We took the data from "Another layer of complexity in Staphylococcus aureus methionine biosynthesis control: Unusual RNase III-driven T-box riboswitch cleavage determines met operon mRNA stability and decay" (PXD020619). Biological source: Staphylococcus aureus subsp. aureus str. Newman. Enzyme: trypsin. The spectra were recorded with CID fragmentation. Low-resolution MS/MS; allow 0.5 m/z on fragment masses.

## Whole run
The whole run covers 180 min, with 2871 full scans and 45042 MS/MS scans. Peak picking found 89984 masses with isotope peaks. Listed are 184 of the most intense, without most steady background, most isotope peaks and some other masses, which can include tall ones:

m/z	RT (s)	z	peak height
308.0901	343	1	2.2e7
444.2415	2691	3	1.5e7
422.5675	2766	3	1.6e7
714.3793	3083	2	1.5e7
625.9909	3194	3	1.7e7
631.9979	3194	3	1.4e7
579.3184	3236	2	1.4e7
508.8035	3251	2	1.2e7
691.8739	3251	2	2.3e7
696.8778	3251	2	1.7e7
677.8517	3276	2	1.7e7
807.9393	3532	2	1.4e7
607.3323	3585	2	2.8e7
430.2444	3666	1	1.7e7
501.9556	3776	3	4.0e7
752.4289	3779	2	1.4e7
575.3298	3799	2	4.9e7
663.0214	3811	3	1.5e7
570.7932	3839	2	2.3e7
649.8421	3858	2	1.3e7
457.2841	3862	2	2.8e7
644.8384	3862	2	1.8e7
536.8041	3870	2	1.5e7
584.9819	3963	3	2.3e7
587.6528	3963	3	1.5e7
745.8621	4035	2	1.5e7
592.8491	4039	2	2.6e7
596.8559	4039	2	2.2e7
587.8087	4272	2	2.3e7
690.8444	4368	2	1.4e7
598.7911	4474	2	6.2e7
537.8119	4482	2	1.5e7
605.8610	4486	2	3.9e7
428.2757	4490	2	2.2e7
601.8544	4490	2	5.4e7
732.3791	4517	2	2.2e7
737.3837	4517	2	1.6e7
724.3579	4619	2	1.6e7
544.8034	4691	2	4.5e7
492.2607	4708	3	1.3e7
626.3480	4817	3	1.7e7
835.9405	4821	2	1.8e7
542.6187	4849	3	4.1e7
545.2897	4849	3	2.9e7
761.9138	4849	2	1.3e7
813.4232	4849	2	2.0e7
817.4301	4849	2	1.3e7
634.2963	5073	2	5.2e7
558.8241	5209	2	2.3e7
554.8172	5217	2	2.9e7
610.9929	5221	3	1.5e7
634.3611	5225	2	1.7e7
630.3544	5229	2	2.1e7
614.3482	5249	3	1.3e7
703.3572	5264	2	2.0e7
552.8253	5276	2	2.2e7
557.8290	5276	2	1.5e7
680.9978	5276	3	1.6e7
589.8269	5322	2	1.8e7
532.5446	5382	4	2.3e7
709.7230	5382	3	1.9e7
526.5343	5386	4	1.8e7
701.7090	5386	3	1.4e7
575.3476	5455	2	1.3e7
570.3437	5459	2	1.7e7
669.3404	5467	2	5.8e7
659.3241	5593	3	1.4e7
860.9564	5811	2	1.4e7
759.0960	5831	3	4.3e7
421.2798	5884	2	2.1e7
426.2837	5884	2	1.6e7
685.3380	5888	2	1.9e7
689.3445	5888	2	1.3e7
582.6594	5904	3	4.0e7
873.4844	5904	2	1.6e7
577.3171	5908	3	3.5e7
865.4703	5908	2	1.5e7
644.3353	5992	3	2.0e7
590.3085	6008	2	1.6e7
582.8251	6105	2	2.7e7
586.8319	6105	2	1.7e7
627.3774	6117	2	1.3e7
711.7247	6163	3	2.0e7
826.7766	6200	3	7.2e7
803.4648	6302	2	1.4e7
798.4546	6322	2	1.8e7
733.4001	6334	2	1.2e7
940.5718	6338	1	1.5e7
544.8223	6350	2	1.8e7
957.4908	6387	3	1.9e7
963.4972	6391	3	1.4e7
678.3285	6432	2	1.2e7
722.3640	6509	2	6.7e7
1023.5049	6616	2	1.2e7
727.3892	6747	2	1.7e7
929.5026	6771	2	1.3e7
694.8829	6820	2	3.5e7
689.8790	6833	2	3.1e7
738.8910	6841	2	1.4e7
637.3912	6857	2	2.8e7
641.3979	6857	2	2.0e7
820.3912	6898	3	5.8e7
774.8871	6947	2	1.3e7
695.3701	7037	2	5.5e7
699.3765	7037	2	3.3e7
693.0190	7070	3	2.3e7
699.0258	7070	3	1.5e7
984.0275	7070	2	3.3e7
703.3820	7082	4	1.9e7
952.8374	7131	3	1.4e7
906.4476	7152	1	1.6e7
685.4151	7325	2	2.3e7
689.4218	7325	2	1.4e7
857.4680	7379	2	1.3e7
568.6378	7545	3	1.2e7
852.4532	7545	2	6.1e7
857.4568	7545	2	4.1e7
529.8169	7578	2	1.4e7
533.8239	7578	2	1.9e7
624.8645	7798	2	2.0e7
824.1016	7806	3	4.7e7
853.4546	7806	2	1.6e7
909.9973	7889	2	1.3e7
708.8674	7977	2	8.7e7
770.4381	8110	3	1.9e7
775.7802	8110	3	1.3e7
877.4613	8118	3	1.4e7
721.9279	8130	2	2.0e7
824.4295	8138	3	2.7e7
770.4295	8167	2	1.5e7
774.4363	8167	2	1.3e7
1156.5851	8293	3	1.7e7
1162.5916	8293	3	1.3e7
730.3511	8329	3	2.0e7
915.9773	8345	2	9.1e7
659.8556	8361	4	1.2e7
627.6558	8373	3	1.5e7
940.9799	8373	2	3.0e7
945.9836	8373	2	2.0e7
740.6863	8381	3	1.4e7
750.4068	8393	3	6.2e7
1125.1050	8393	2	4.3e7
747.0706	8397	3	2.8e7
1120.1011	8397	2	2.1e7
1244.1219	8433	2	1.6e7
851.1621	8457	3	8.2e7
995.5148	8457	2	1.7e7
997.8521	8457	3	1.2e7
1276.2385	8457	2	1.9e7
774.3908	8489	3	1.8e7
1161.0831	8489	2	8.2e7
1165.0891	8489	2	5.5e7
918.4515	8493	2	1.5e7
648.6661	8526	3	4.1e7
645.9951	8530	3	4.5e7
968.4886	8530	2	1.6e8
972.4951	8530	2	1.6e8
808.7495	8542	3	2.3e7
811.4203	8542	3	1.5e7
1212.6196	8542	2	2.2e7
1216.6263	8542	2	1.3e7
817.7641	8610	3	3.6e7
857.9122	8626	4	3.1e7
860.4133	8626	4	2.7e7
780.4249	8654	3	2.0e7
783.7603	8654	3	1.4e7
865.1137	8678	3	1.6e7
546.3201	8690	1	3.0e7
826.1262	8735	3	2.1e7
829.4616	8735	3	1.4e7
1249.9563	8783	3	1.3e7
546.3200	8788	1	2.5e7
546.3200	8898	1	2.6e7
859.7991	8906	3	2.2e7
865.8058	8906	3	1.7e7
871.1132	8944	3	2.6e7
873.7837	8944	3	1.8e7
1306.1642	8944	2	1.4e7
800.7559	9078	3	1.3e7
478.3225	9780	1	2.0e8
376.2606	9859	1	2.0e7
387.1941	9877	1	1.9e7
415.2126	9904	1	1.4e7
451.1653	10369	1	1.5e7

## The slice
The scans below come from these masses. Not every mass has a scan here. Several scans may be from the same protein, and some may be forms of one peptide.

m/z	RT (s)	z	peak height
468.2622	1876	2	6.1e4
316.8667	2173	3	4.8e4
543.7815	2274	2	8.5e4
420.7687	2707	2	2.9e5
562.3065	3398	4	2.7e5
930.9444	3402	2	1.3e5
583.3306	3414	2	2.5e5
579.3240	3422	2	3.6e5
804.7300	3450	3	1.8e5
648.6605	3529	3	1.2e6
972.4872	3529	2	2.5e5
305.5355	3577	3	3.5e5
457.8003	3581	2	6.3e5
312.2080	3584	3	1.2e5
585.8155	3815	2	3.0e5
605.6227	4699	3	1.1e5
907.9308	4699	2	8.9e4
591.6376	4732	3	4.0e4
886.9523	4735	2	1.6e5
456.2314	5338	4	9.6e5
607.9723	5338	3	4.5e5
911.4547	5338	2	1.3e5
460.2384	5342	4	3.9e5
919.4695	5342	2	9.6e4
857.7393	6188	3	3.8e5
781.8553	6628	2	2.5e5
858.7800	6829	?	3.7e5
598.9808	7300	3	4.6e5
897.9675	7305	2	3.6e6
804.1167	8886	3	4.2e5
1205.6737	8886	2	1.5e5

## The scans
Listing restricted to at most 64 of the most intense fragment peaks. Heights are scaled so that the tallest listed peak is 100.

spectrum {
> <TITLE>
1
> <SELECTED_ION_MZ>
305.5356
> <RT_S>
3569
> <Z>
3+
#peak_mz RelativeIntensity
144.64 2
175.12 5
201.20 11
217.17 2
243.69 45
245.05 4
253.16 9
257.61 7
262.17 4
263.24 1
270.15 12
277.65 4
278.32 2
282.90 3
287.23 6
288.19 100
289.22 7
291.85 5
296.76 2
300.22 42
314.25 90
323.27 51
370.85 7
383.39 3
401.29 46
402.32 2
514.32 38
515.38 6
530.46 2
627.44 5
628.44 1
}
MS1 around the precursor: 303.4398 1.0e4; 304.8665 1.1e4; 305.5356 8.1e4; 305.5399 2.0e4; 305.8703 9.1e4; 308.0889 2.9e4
Labelled peaks: y2++ (144.64), y1 (175.12), y3++ (201.20), b2-NH3 (253.16), b4++ (257.61), b2 (270.15), y2 (288.19), b5++ (314.25), y5++ (323.27), b6++ (370.85), y3 (401.29), y3 isotope (402.32), b4 (514.32), b4 isotope (515.38), b5 (627.44), b5 isotope (628.44)
Top candidate: LRPFLLR, secure, 99%
Protein: Uncharacterized protein (NWMN_0807, A0A0H3K7R0)

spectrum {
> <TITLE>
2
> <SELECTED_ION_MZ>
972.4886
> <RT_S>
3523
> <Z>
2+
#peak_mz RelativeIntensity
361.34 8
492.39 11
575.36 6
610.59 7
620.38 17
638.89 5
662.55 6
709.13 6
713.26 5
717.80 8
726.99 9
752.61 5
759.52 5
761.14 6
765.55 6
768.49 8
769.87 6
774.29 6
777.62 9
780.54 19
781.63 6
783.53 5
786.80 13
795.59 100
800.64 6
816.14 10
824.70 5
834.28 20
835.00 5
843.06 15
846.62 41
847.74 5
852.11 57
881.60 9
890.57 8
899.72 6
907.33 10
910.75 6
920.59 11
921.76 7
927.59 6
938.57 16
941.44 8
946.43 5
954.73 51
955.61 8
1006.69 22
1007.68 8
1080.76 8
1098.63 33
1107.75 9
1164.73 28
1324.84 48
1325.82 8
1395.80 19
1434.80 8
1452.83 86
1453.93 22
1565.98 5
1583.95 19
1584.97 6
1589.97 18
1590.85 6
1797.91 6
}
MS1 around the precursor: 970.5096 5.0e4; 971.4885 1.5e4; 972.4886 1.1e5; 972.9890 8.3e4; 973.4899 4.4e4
Labelled peaks: y3 (361.34), b4 (492.39), b6 (620.38), y6 (662.55), y14++ or b14-H2O++ (726.99), a7 (752.61), b7 (780.54), b7 isotope (781.63), y15++ (795.59), b16++ or y16-H2O++ (843.06), y8 (846.62), y8 isotope (847.74), y16++ (852.11), b17++ (899.72), y17-H2O++ (907.33), b9-H2O (920.59), b9-H2O isotope (921.76), b9 (938.57), y9 (1006.69), y9 isotope (1007.68), b10-H2O (1080.76), b10 (1098.63), y10 (1107.75), y11 (1164.73), y12 (1324.84), y12 isotope (1325.82), y13 (1395.80), y14-H2O (1434.80), y14 (1452.83), y14 isotope (1453.93), b15-H2O (1565.98), b15 (1583.95), b15 isotope (1584.97), y15 (1589.97), y15 isotope (1590.85), b17 (1797.91)
Top candidate: LQLHGAC(+57.02)GTC(+57.02)PSSTITLK, secure, 99%
Protein: Uncharacterized protein (NWMN_0807, A0A0H3K7R0)

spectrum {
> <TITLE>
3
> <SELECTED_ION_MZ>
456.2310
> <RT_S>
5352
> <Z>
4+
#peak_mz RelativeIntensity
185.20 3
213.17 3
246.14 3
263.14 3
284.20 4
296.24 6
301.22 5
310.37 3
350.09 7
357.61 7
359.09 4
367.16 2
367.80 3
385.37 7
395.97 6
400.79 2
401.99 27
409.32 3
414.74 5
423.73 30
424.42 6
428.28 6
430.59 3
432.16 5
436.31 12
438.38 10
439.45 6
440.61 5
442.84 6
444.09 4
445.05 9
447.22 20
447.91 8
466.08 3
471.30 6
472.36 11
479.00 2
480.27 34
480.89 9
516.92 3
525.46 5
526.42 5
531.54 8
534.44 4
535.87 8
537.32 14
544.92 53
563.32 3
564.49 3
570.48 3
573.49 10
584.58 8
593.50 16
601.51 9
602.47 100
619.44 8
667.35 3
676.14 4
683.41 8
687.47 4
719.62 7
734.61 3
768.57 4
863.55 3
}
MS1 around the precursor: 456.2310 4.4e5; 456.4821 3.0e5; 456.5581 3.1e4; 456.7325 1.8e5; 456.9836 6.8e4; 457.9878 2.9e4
Labelled peaks: b2 (213.17), b4 (385.37), y10+++ (401.99), b5 (472.36), y8++ or y12+++ (480.27), y9++ (544.92), y5 (584.58), y10-H2O++ (593.50), b6-H2O (601.51), y10++ (602.47), b6 (619.44), y12++ (719.62), b7 (734.61), b8 (863.55)
Top candidate: IVATSFDEIFDGKDHK, secure, 99%
Protein: ATP-dependent 6-phosphofructokinase (pfkA, A6QHN3)

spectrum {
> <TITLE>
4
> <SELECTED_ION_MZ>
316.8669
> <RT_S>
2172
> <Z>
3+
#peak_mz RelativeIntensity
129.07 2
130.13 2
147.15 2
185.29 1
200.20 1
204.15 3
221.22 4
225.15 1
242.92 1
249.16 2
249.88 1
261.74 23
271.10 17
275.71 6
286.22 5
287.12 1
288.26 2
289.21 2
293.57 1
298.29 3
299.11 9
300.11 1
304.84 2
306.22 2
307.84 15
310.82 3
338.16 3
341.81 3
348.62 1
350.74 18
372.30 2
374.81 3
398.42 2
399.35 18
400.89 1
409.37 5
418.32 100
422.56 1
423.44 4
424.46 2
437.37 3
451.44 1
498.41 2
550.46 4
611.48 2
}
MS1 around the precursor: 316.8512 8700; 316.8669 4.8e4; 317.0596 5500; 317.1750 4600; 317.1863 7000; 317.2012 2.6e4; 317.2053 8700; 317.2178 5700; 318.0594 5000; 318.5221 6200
Labelled peaks: b5++ (275.71), y2 (286.22), b3 (338.16), y6++ (374.81), y3 (399.35), y7-H2O++ (409.37), y7++ (418.32), y4 (498.41), b5 (550.46)
Top candidate: ISHLVLTR(+10.01), uncertain, 50% / ISHIVLTR(+10.01), uncertain, 50%
The sequence fits with Ile and with Leu.
Protein: NERD domain-containing protein (NWMN_1679, A0A0H3K8W5)

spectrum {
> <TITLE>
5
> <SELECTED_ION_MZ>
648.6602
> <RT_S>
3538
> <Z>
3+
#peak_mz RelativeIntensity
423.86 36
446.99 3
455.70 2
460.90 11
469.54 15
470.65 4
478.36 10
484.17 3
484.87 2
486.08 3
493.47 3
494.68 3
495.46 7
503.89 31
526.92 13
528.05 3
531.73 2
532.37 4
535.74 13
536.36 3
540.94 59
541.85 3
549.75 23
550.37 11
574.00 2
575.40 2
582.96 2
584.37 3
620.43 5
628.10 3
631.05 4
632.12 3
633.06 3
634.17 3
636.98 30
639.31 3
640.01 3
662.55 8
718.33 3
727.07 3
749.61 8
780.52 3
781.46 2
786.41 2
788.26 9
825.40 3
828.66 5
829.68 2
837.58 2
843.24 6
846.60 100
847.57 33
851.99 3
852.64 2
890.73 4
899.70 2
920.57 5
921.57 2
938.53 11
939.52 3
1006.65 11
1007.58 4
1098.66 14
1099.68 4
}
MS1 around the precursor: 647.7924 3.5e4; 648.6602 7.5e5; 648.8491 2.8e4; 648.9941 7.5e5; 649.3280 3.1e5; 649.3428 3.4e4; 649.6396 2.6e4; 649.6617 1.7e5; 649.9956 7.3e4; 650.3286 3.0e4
Same neutral mass as scan 2, at another charge and at about the same time. The peaks in common include that scan's b6, b7, b9, b10, y6, y8, y9 and y16++.
Labelled peaks: y8++ (423.86), b9-H2O++ (460.90), y9++ (503.89), b5-NH3 (532.37), b10-H2O++ (540.94), b10++ (549.75), y5 (575.40), y11++ (582.96), b6 (620.43), y6 (662.55), y7 (749.61), b7 (780.52), b7 isotope (781.46), y8-H2O (828.66), y8-H2O isotope (829.68), b8 (837.58), y8 (846.60), y8 isotope (847.57), y16++ (851.99), b9-H2O (920.57), b9 (938.53), b9 isotope (939.52), y9 (1006.65), y9 isotope (1007.58), b10 (1098.66), b10 isotope (1099.68)
Top candidate: LQLHGAC(+57.02)GTC(+57.02)PSSTITLK, secure, 99%
Protein: Uncharacterized protein (NWMN_0807, A0A0H3K7R0)

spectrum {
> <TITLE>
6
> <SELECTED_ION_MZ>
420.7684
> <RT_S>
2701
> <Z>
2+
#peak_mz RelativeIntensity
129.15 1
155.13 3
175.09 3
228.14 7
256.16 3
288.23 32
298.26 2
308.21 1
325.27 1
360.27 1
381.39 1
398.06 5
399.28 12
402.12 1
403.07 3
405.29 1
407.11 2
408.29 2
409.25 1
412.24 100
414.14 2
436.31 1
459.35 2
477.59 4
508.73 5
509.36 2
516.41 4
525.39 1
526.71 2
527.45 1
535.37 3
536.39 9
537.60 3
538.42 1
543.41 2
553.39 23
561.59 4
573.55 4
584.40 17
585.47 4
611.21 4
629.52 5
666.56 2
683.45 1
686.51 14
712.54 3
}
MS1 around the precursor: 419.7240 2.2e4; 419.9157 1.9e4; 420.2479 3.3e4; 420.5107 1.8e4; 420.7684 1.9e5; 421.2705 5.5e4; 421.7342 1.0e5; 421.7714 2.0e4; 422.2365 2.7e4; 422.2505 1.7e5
Labelled peaks: none
Top candidate: unknown

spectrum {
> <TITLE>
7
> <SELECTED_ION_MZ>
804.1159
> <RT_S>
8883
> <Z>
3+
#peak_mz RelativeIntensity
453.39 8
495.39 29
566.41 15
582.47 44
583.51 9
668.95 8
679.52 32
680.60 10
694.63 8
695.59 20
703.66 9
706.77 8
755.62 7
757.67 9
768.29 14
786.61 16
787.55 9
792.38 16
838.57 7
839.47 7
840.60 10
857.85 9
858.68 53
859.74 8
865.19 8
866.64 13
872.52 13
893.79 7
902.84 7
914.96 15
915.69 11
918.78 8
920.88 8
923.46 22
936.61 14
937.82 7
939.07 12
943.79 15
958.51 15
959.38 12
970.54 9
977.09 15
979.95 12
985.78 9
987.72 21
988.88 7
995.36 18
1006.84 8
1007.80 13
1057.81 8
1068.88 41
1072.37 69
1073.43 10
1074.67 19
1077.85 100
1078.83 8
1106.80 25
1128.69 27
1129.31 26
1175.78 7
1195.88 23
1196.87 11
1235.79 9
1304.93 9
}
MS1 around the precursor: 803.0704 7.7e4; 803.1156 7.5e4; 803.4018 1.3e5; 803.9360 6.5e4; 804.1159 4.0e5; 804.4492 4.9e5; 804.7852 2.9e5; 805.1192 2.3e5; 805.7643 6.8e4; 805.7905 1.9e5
Labelled peaks: b5 (453.39), y4 (495.39), b6 (566.41), y5 (582.47), y5 isotope (583.51), b14++ (668.95), b7 (679.52), b7 isotope (680.60), y6 (695.59), b15-H2O++ (703.66), y7-H2O (840.60), y7 or b17++ (858.68), y16++ (866.64), b10-H2O (918.78), b10 (936.61), b19++ (958.51), y18++ (979.95), y8 (987.72), y8 isotope (988.88), b20-H2O++ (1006.84), b11 (1007.80), y20-H2O++ (1068.88), b21++ (1072.37), y9 (1074.67), y20++ (1077.85), b12 (1106.80), b22++ (1128.69), y10 (1175.78), b13 (1235.79)
Top candidate: AGQPVLLGTVAVETSEYISNLLK(+8.01), secure, 99%
Protein: Protein translocase subunit SecA 1 (secA1, A6QF62)

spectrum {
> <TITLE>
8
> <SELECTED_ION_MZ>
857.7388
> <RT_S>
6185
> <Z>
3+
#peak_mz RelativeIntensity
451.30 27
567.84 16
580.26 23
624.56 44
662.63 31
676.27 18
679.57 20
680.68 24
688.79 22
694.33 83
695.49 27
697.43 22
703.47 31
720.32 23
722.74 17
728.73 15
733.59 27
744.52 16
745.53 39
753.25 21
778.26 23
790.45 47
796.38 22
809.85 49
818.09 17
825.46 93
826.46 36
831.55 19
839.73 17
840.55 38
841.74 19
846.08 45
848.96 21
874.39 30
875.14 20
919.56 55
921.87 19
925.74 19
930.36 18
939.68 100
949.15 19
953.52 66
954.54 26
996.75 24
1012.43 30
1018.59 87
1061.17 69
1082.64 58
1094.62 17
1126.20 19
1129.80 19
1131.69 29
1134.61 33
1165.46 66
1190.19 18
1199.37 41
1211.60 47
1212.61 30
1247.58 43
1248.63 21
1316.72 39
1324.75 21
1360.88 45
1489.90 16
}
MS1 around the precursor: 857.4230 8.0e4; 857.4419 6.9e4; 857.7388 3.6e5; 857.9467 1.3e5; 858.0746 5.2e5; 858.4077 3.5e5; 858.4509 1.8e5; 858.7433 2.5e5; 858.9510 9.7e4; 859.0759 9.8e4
Labelled peaks: y3 (451.30), b10++ (567.84), y4 (580.26), b11++ (624.56), y5 (694.33), y5 isotope (695.49), b13++ (745.53), b14++ (809.85), y6 (825.46), y6 isotope (826.46), b15++ or b8-NH3 (874.39), b16++ (939.68), y7 (953.52), y7 isotope (954.54), b17++ (996.75), y16++ (1012.43), b18++ (1061.17), y8 (1082.64), y18++ (1129.80), b10 or b19++ (1134.61), y19++ (1165.46), b20-H2O++ (1190.19), b20++ (1199.37), y9 (1211.60), y9 isotope (1212.61), b11 (1247.58), b11 isotope (1248.63), y10 (1324.75), b12 (1360.88), b13 (1489.90)
Top candidate: IEAAYQSQKDILEEQMNEFER, secure, 99%
Protein: Protein translocase subunit SecA 1 (secA1, A6QF62)

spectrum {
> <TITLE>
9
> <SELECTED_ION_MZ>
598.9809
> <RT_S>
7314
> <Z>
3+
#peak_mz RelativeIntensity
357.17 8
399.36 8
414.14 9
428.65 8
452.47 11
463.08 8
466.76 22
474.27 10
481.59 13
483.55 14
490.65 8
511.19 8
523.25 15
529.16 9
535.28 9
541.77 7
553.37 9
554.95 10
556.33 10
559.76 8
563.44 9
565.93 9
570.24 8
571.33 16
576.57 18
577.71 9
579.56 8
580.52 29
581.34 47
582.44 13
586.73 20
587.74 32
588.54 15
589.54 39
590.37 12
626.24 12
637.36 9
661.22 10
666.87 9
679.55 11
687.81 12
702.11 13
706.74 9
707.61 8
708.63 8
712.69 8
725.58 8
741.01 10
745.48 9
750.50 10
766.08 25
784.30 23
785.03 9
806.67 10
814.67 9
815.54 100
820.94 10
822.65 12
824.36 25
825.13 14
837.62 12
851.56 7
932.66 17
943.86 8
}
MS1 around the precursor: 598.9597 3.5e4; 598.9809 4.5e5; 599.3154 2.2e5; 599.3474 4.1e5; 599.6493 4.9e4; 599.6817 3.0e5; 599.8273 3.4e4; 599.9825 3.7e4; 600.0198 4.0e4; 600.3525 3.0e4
Labelled peaks: b9++ (466.76), b10++ (523.25), b11++ (587.74), b12++ (637.36), b13++ (702.11), y6 (750.50), b14++ (766.08), b15++ (815.54)
Top candidate: ALHEEVPGVIEVEQVF, secure, 99%
Protein: Uncharacterized protein (NWMN_0807, A0A0H3K7R0)

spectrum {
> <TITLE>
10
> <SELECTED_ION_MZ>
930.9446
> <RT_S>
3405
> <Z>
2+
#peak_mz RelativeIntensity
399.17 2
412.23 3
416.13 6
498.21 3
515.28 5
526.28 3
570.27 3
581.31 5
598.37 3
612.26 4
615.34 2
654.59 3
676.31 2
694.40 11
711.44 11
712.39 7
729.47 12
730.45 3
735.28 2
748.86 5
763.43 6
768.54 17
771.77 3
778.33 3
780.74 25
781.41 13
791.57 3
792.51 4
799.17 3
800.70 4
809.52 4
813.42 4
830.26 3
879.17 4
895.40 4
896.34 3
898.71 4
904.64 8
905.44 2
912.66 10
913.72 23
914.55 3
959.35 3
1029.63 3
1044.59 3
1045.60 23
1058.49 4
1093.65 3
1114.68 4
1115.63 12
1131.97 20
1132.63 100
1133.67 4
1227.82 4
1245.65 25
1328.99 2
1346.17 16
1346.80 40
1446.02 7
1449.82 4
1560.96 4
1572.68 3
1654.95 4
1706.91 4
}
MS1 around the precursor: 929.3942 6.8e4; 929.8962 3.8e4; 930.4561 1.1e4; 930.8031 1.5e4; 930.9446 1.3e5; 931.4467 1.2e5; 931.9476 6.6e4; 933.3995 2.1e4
Labelled peaks: b4-NH3 (399.17), y4 (412.23), b4 (416.13), b5-NH3 (498.21), b5 (515.28), y5 (526.28), b6-H2O (598.37), y6 (654.59), b7-H2O (711.44), b7 (729.47), b7 isotope (730.45), y7 (768.54), y14++ (780.74), y15++ (809.52), y9 (1045.60), b10 (1093.65), y10-H2O (1114.68), y10-NH3 (1115.63), y10 (1132.63), y10 isotope (1133.67), y11-H2O (1227.82), y11 (1245.65), y12 (1346.80), b13 (1449.82), y14 (1560.96), b16 (1706.91)
Top candidate: NEGDVTISNYNQNSAVK(+8.01), secure, 99%
Protein: NERD domain-containing protein (NWMN_1679, A0A0H3K8W5)

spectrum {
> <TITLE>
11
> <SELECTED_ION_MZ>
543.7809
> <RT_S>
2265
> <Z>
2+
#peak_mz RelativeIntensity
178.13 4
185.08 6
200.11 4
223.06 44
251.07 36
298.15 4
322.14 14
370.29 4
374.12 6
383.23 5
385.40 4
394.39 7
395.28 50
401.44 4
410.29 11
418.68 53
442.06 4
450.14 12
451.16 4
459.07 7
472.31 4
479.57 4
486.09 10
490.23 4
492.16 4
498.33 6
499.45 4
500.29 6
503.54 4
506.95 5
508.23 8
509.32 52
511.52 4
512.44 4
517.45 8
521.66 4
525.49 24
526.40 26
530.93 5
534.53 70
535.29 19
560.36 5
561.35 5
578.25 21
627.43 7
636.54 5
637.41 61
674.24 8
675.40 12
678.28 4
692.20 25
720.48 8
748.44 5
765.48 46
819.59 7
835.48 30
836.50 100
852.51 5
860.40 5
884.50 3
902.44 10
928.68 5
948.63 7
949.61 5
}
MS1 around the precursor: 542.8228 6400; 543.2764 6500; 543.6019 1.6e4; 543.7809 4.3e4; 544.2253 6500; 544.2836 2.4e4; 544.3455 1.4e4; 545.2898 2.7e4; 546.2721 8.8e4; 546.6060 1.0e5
Labelled peaks: y1 (185.08), a2 (223.06), b2 (251.07), y2 (298.15), b3 (322.14), y6++ (383.23), y3 (395.28), y7++ (418.68), b4 (450.14), b4 isotope (451.16), y8++ (500.29), y4 (509.32), parent-H2O++ (534.53), b5 (578.25), y5 (637.41), b6-H2O (674.24), b6-NH3 (675.40), b6 (692.20), y6-NH3 (748.44), y6 (765.48), y7 (836.50), b8-H2O (884.50), b8 (902.44)
Top candidate: SYAQQNPLR(+10.01), secure, 99%
Protein: Protein translocase subunit SecA 1 (secA1, A6QF62)

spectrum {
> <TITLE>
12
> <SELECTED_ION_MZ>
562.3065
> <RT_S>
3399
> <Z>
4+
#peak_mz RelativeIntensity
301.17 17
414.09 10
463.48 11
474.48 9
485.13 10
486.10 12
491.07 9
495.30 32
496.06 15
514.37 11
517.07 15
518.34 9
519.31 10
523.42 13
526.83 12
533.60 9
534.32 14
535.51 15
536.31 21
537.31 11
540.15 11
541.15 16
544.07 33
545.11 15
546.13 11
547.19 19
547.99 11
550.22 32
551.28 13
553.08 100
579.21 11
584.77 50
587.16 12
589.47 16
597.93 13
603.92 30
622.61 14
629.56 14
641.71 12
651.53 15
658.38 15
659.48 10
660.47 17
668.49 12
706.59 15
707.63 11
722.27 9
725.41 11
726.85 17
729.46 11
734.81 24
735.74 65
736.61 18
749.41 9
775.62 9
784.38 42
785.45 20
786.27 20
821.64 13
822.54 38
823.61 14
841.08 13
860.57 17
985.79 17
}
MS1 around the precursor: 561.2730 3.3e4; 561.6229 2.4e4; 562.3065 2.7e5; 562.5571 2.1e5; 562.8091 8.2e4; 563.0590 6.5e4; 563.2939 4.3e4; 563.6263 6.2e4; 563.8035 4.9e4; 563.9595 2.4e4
Labelled peaks: none
Top candidate: unknown

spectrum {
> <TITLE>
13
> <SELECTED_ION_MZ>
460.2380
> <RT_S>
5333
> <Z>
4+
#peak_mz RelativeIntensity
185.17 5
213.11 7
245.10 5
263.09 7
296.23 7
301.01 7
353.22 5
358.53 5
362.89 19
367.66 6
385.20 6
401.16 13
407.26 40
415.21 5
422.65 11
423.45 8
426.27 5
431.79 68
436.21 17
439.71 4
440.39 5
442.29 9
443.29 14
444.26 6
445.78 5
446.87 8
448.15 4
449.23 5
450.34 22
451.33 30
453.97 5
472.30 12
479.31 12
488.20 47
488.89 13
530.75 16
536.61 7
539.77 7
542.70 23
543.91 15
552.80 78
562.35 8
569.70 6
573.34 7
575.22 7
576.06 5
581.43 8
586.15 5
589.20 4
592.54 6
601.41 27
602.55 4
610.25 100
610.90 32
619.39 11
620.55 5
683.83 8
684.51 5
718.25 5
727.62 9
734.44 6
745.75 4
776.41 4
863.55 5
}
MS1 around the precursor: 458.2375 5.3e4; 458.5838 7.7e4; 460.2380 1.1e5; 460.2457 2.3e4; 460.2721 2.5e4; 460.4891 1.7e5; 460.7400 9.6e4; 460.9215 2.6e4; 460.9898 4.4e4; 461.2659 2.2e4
Against scan 3, this peptide measures about 16.03 Da heavier. Recurring here: that scan's b2, b4, b5, b6 and b7. Moved by the same mass, divided by the ion's charge: scan 3's y9++ to 552.80, y10++ to 610.25, y12++ to 727.62.
Labelled peaks: a2 (185.17), b2 (213.11), b4 (385.20), y3 (407.26), b5 (472.30), y8-H2O++ or y12-H2O+++ (479.31), y8++ (488.20), y14+++ (542.70), y9++ (552.80), b6-H2O or y10-H2O++ (601.41), y10++ (610.25), b6 (619.39), b6 isotope (620.55), y11++ (683.83), y12++ (727.62), b7 (734.44)
Top candidate: IVATSFDEIFDGK(+8.01)DHK(+8.01), secure, 99%
Protein: ATP-dependent 6-phosphofructokinase (pfkA, A6QHN3)

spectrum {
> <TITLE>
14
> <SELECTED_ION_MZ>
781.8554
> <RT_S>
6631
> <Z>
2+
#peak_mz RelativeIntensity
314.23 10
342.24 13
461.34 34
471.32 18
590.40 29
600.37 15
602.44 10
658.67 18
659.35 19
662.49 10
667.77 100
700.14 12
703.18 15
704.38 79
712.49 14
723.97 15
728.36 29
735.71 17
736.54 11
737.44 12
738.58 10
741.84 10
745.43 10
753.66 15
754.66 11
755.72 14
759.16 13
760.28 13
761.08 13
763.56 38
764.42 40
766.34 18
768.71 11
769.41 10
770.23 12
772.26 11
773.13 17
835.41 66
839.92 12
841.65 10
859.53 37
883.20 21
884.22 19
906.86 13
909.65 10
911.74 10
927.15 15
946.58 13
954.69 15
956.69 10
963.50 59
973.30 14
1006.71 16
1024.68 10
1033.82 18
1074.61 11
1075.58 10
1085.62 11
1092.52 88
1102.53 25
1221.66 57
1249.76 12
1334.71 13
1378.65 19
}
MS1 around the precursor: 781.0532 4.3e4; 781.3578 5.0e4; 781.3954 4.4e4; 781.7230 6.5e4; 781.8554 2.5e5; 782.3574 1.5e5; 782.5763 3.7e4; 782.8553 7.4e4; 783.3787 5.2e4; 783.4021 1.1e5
Labelled peaks: y2 or a3 (314.23), b3 (342.24), y3 (461.34), b4 (471.32), y4 (590.40), b5 (600.37), y10++ (667.77), y5 (704.38), b6 (728.36), parent-H2O++ (773.13), y6 (835.41), b7 (859.53), y7 (963.50), y8 (1092.52), b9 (1102.53), y9 (1221.66), y10 (1334.71), b11 (1378.65)
Top candidate: DILEEQMNEFER(+10.01), secure, 99%
Protein: Protein translocase subunit SecA 1 (secA1, A6QF62)

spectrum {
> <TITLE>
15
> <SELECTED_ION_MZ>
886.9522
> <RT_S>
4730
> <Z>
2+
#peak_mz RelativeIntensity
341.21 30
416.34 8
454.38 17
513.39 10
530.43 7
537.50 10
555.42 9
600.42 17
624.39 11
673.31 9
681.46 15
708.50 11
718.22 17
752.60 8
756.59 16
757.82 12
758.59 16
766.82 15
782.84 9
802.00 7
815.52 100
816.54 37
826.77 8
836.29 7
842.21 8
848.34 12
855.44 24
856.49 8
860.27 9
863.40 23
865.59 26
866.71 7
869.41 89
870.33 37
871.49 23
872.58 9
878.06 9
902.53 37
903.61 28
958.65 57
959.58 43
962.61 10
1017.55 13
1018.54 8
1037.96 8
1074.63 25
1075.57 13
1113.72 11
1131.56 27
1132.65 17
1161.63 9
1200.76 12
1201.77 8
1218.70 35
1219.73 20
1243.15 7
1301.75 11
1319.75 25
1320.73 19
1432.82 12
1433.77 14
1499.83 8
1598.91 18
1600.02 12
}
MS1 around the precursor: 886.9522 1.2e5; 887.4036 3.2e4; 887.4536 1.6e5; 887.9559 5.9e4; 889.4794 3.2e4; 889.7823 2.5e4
Labelled peaks: b3 (341.21), y4 (416.34), b4 (454.38), y5-NH3 (513.39), y5 (530.43), b5-H2O (537.50), b5 (555.42), b6-H2O (624.39), b7-H2O (681.46), y7 (718.22), b8 (756.59), y17++ (802.00), y8 (815.52), y8 isotope (816.54), parent-H2O++ (878.06), y9 (902.53), b10 (958.65), b10 isotope (959.58), y10 (1017.55), y10 isotope (1018.54), y11 (1074.63), y11 isotope (1075.57), y12 (1131.56), y12 isotope (1132.65), y13 (1218.70), y13 isotope (1219.73), y14-H2O (1301.75), y14 (1319.75), y14 isotope (1320.73), y15 (1432.82), y15 isotope (1433.77), b16 (1499.83), b17 (1598.91), b17 isotope (1600.02)
Top candidate: (+57.02)-IAVLTSGGDSPGMNAAVR, probable, 90%
Protein: ATP-dependent 6-phosphofructokinase (pfkA, A6QHN3)

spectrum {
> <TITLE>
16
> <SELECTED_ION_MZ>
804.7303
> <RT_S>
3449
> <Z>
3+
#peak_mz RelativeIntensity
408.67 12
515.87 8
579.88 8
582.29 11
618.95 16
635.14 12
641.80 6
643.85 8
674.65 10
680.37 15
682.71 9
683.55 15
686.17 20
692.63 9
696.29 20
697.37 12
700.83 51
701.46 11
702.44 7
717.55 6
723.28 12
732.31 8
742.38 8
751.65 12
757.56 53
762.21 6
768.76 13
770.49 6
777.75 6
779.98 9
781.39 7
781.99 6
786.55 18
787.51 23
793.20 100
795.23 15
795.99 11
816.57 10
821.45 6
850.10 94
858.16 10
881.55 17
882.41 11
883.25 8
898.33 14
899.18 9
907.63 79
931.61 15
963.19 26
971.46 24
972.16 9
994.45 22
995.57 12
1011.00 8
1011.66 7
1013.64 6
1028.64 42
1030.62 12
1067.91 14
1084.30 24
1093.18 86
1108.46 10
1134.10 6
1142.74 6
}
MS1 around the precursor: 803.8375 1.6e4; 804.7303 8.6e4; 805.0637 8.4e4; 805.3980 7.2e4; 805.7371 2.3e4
Labelled peaks: y9++ (515.87), y10++ (579.88), b5-NH3 (582.29), b11-H2O++ (618.95), y11++ (643.85), b6-H2O (696.29), y12++ (700.83), y13++ (757.56), y20+++ (762.21), y7 (816.57), y14++ (821.45), y15++ (850.10), y16++ (907.63), y8 (931.61), y17++ (971.46), b9-H2O (994.45), b9-H2O isotope (995.57), y9-NH3 (1013.64), y18++ (1028.64), y9 (1030.62), y19++ (1093.18), y20++ (1142.74)
Top candidate: QVENQDGQINQQVDNAKENIK, secure, 99%
Protein: Uncharacterized protein (NWMN_2332, A0A0H3KAC7)

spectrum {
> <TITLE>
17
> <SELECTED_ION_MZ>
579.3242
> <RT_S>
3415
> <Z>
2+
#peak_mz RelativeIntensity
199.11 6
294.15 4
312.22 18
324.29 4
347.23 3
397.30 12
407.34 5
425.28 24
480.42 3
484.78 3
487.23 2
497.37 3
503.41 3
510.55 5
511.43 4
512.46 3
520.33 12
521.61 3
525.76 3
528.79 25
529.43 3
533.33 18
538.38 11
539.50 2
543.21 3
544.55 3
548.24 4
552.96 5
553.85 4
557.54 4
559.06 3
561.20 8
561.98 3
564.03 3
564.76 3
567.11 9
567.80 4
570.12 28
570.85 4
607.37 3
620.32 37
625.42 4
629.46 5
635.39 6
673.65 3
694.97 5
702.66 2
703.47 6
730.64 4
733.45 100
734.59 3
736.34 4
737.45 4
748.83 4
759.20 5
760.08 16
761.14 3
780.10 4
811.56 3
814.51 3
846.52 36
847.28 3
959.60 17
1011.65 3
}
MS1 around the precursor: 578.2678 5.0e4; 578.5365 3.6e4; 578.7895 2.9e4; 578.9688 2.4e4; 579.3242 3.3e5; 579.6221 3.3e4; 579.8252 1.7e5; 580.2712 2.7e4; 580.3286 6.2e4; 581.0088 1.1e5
Labelled peaks: b2 (199.11), b3-H2O (294.15), b3 (312.22), y3 (347.23), a4 (397.30), b4-H2O (407.34), b4 (425.28), y10++ (528.79), y5 (533.33), b5 (538.38), b5 isotope (539.50), parent-H2O++ (570.12), b6-H2O (607.37), y6 (620.32), b6 (625.42), y7 (733.45), y7 isotope (734.59), b8 (811.56), y8 (846.52), y9 (959.60), b10 (1011.65)
Top candidate: TPLIISGEAEK, secure, 99%
Protein: Protein translocase subunit SecA 1 (secA1, A6QF62)

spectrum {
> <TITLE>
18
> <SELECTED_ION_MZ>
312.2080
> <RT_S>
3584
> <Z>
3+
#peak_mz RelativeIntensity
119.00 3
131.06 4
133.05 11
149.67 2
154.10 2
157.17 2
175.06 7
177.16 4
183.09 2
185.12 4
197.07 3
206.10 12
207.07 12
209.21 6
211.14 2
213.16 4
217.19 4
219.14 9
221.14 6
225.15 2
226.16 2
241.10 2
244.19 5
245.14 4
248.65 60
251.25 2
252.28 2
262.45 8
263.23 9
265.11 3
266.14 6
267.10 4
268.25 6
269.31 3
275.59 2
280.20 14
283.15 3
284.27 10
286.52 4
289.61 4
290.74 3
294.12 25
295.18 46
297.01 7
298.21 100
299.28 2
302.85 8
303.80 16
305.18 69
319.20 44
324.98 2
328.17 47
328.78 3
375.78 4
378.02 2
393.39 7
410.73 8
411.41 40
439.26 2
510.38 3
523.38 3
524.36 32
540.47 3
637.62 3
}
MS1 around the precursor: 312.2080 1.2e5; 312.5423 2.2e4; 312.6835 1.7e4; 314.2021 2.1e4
Labelled peaks: y1 (185.12), y3++ (206.10), a2 (252.28), b4++ or b2-H2O (262.45), b2 or y2-H2O (280.20), y2 (298.21), b5++ (319.20), y5++ (328.17), y3 or y6++ (411.41), b4 (524.36)
Top candidate: LR(+10.01)PFLLR(+10.01), probable, 90%
Protein: Uncharacterized protein (NWMN_0807, A0A0H3K7R0)

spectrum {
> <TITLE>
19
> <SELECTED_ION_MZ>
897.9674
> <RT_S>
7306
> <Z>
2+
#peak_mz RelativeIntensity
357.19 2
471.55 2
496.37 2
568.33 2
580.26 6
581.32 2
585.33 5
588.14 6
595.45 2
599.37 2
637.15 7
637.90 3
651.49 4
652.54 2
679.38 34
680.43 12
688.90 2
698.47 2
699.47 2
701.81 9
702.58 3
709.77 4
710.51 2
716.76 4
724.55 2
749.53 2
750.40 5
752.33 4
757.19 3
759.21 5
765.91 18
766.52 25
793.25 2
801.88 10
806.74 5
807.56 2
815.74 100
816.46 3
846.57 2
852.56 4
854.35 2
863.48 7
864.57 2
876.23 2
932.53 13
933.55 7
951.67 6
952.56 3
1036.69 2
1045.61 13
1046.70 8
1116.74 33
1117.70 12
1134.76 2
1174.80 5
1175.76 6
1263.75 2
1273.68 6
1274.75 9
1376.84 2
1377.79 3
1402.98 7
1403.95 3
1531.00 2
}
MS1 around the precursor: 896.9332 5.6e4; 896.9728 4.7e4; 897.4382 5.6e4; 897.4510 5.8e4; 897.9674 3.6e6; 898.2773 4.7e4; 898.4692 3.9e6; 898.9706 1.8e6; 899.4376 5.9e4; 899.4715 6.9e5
Same neutral mass as scan 9, in a different charge state and at about the same time. The peaks in common include scan 9's b13++, b14++, b15++ and y6.
Labelled peaks: b5 (580.26), b5 isotope (581.32), a6 (651.49), b6 (679.38), b6 isotope (680.43), b13++ (701.81), y6 (750.40), b14++ (765.91), b15++ (815.74), b8-NH3 (816.46), y7 (863.48), y7 isotope (864.57), b9 (932.53), b9 isotope (933.55), b10 (1045.61), b10 isotope (1046.70), y10 (1116.74), y10 isotope (1117.70), b12 (1273.68)
Top candidate: ALHEEVPGVIEVEQVF, secure, 99%
Protein: Uncharacterized protein (NWMN_0807, A0A0H3K7R0)

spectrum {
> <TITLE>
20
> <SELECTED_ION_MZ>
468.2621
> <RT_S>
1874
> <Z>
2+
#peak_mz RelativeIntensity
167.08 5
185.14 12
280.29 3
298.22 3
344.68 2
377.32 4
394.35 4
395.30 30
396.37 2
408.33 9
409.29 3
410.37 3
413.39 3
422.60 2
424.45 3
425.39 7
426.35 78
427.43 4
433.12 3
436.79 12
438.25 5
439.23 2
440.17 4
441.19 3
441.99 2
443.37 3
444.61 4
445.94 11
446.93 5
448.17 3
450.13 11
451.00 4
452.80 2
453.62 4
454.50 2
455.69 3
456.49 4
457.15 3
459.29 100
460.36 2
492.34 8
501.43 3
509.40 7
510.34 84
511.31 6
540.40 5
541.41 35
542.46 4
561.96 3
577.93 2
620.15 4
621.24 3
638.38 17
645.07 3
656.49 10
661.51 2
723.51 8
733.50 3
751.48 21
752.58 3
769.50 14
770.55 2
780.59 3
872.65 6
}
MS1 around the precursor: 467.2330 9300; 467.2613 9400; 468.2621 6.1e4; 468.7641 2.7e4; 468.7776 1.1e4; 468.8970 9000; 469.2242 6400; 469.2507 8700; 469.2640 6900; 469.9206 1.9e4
Labelled peaks: y1 (185.14), y2 (298.22), b3-H2O (377.32), b3 (395.30), b3 isotope (396.37), y3-H2O (408.33), y3 (426.35), y3 isotope (427.43), parent-H2O++ (459.29), b4-H2O (492.34), b4 (510.34), b4 isotope (511.31), y4 (541.41), y4 isotope (542.46), b5 (638.38), y5 (656.49), a6 (723.51), b6-H2O (733.50), b6 (751.48), b6 isotope (752.58), y6 (769.50), y6 isotope (770.55)
Top candidate: R(+10.01)IDDQLR(+10.01), secure, 99%
Protein: Protein translocase subunit SecA 1 (secA1, A6QF62)

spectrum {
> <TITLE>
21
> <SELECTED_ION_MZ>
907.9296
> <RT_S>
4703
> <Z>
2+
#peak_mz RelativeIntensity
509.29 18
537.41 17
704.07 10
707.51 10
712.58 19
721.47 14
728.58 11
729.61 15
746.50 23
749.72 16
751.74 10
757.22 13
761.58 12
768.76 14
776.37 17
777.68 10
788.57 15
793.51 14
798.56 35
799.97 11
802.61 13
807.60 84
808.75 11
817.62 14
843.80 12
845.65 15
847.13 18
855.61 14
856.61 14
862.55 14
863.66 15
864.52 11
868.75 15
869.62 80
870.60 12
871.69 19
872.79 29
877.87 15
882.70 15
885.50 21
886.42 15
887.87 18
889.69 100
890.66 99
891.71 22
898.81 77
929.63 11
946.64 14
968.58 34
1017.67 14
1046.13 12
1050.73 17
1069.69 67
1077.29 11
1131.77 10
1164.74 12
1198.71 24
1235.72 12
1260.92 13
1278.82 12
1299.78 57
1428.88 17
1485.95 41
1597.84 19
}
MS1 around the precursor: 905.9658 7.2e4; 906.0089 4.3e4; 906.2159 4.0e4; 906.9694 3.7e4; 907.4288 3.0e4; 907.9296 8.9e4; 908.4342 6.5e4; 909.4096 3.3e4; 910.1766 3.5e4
Labelled peaks: y5 (537.41), b7 (746.50), y7 (798.56), y15++ (807.60), y8 (869.62), y8 isotope (870.60), parent-H2O++ (898.81), b9-NH3 (929.63), b9 (946.64), y9 (968.58), b10 (1017.67), y10 (1069.69), b11 (1131.77), y11 (1198.71), b12 (1278.82), y12 (1299.78), y13 (1428.88), y14 (1485.95), b15 (1597.84)
Top candidate: SNKGETETVANFFGDAK, secure, 99%
Protein: Uncharacterized protein (NWMN_0763, A0A0H3K7P0)

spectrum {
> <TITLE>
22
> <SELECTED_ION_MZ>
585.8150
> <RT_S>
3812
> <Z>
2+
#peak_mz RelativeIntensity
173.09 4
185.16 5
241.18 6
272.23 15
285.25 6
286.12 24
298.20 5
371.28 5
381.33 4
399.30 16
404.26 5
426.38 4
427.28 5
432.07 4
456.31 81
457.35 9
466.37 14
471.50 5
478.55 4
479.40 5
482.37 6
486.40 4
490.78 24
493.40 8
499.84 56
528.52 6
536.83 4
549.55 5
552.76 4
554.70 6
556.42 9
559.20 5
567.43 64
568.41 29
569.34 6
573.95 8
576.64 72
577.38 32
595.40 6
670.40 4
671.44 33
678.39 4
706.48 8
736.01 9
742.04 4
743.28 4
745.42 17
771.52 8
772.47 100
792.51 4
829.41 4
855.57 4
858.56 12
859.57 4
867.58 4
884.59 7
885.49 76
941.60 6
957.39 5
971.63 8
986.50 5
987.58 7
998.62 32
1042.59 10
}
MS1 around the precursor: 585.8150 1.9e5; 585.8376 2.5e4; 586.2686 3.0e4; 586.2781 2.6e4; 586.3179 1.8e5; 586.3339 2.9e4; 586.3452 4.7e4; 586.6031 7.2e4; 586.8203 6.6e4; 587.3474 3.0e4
Labelled peaks: b2 (173.09), y1 (185.16), b3 (286.12), y2 (298.20), a4 (371.28), b4-H2O (381.33), b4 (399.30), y3 (427.28), b5-H2O (482.37), y8-H2O++ (490.78), y8++ (499.84), y4 (556.42), parent-H2O++ (576.64), y5 (671.44), y6 (772.47), b8-H2O (855.57), y7-H2O (867.58), y7 (885.49), b9 (986.50), y8 (998.62)
Top candidate: TAILTDEEIR(+10.01), secure, 99%
Protein: Protein translocase subunit SecA 1 (secA1, A6QF62)

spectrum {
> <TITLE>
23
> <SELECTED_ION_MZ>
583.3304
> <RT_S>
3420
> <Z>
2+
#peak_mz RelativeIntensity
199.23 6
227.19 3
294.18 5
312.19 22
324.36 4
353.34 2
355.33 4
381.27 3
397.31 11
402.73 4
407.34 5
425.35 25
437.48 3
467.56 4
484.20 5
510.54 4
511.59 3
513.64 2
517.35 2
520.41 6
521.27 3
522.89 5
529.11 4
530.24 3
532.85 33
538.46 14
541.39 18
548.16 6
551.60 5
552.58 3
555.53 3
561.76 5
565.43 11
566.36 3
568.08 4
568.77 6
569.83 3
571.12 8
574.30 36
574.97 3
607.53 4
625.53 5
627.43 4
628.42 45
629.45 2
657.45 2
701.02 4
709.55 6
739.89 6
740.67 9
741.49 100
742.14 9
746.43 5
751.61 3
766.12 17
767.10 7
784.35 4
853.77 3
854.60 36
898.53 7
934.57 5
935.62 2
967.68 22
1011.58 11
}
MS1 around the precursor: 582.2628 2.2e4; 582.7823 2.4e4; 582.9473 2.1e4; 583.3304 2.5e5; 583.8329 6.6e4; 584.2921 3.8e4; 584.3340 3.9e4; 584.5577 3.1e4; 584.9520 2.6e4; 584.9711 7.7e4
Compared with scan 17, the neutral mass is about 8.01 Da heavier. Shared peaks include that scan's b2, b3, b4, b5, b6 and b10. Moved by the same mass: scan 17's y3 to 355.33, y5 to 541.39, y6 to 628.42, y7 to 741.49, y8 to 854.60.
Labelled peaks: b2 (199.23), b3 (312.19), y3 (355.33), a4 (397.31), b4-H2O (407.34), b4 (425.35), b5-H2O (520.41), b5-H2O isotope (521.27), y10++ (532.85), b5 (538.46), y5 (541.39), parent-H2O++ (574.30), b6-H2O (607.53), b6 (625.53), y6 (628.42), y6 isotope (629.45), y7 (741.49), y8 (854.60), y9 (967.68), b10 (1011.58)
Top candidate: TPLIISGEAEK(+8.01), secure, 99%
Protein: Protein translocase subunit SecA 1 (secA1, A6QF62)

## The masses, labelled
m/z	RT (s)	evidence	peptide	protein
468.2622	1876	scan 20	R(+10.01)IDDQLR(+10.01)	secA1
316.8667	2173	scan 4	ISHLVLTR(+10.01) (I or L uncertain)	NERD domain-containing protein (A0A0H3K8W5)
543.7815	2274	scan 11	SYAQQNPLR(+10.01)	secA1
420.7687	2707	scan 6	unassigned	-
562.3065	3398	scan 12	unassigned	-
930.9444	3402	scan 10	NEGDVTISNYNQNSAVK(+8.01)	NERD domain-containing protein (A0A0H3K8W5)
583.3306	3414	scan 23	TPLIISGEAEK(+8.01)	secA1
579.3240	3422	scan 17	TPLIISGEAEK	secA1
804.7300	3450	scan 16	QVENQDGQINQQVDNAKENIK	Uncharacterized protein (A0A0H3KAC7)
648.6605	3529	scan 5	LQLHGAC(+57.02)GTC(+57.02)PSSTITLK	Uncharacterized protein (A0A0H3K7R0)
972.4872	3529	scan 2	LQLHGAC(+57.02)GTC(+57.02)PSSTITLK	Uncharacterized protein (A0A0H3K7R0)
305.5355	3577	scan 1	LRPFLLR	Uncharacterized protein (A0A0H3K7R0)
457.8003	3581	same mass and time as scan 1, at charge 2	LRPFLLR	Uncharacterized protein (A0A0H3K7R0)
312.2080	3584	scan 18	LR(+10.01)PFLLR(+10.01)	Uncharacterized protein (A0A0H3K7R0)
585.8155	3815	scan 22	TAILTDEEIR(+10.01)	secA1
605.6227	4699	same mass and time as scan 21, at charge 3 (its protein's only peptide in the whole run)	SNKGETETVANFFGDAK	Uncharacterized protein (A0A0H3K7P0) (rests on one peptide)
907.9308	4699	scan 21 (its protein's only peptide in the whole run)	SNKGETETVANFFGDAK	Uncharacterized protein (A0A0H3K7P0) (rests on one peptide)
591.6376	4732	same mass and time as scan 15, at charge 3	(+57.02)-IAVLTSGGDSPGMNAAVR	pfkA
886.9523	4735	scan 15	(+57.02)-IAVLTSGGDSPGMNAAVR	pfkA
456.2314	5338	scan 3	IVATSFDEIFDGKDHK	pfkA
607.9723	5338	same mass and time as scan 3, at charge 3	IVATSFDEIFDGKDHK	pfkA
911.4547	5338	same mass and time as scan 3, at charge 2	IVATSFDEIFDGKDHK	pfkA
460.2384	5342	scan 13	IVATSFDEIFDGK(+8.01)DHK(+8.01)	pfkA
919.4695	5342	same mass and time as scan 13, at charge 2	IVATSFDEIFDGK(+8.01)DHK(+8.01)	pfkA
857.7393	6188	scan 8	IEAAYQSQKDILEEQMNEFER	secA1
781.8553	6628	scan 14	DILEEQMNEFER(+10.01)	secA1
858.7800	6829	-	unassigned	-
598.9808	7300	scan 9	ALHEEVPGVIEVEQVF	Uncharacterized protein (A0A0H3K7R0)
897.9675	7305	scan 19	ALHEEVPGVIEVEQVF	Uncharacterized protein (A0A0H3K7R0)
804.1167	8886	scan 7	AGQPVLLGTVAVETSEYISNLLK(+8.01)	secA1
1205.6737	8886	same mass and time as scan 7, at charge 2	AGQPVLLGTVAVETSEYISNLLK(+8.01)	secA1

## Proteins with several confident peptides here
- Scans 1, 2, 5, 9, 18 and 19: 3 peptides of Uncharacterized protein (NWMN_0807, A0A0H3K7R0). These scans cover residues 19-25, 42-59 and 65-80 of its 80 residues.
- Scans 3, 13 and 15: 2 peptides of ATP-dependent 6-phosphofructokinase (pfkA, A6QHN3). These scans cover residues 4-21 and 293-308 of its 322 residues.
- Scans 4 and 10: 2 peptides of NERD domain-containing protein (NWMN_1679, A0A0H3K8W5). These scans cover residues 143-150 and 247-263 of its 302 residues.
- Scans 7, 8, 11, 14, 17, 20, 22 and 23: 7 peptides of Protein translocase subunit SecA 1 (secA1, A6QF62). These scans cover residues 32-41, 225-235, 434-456, 523-529, 696-716 and 745-753 of its 843 residues.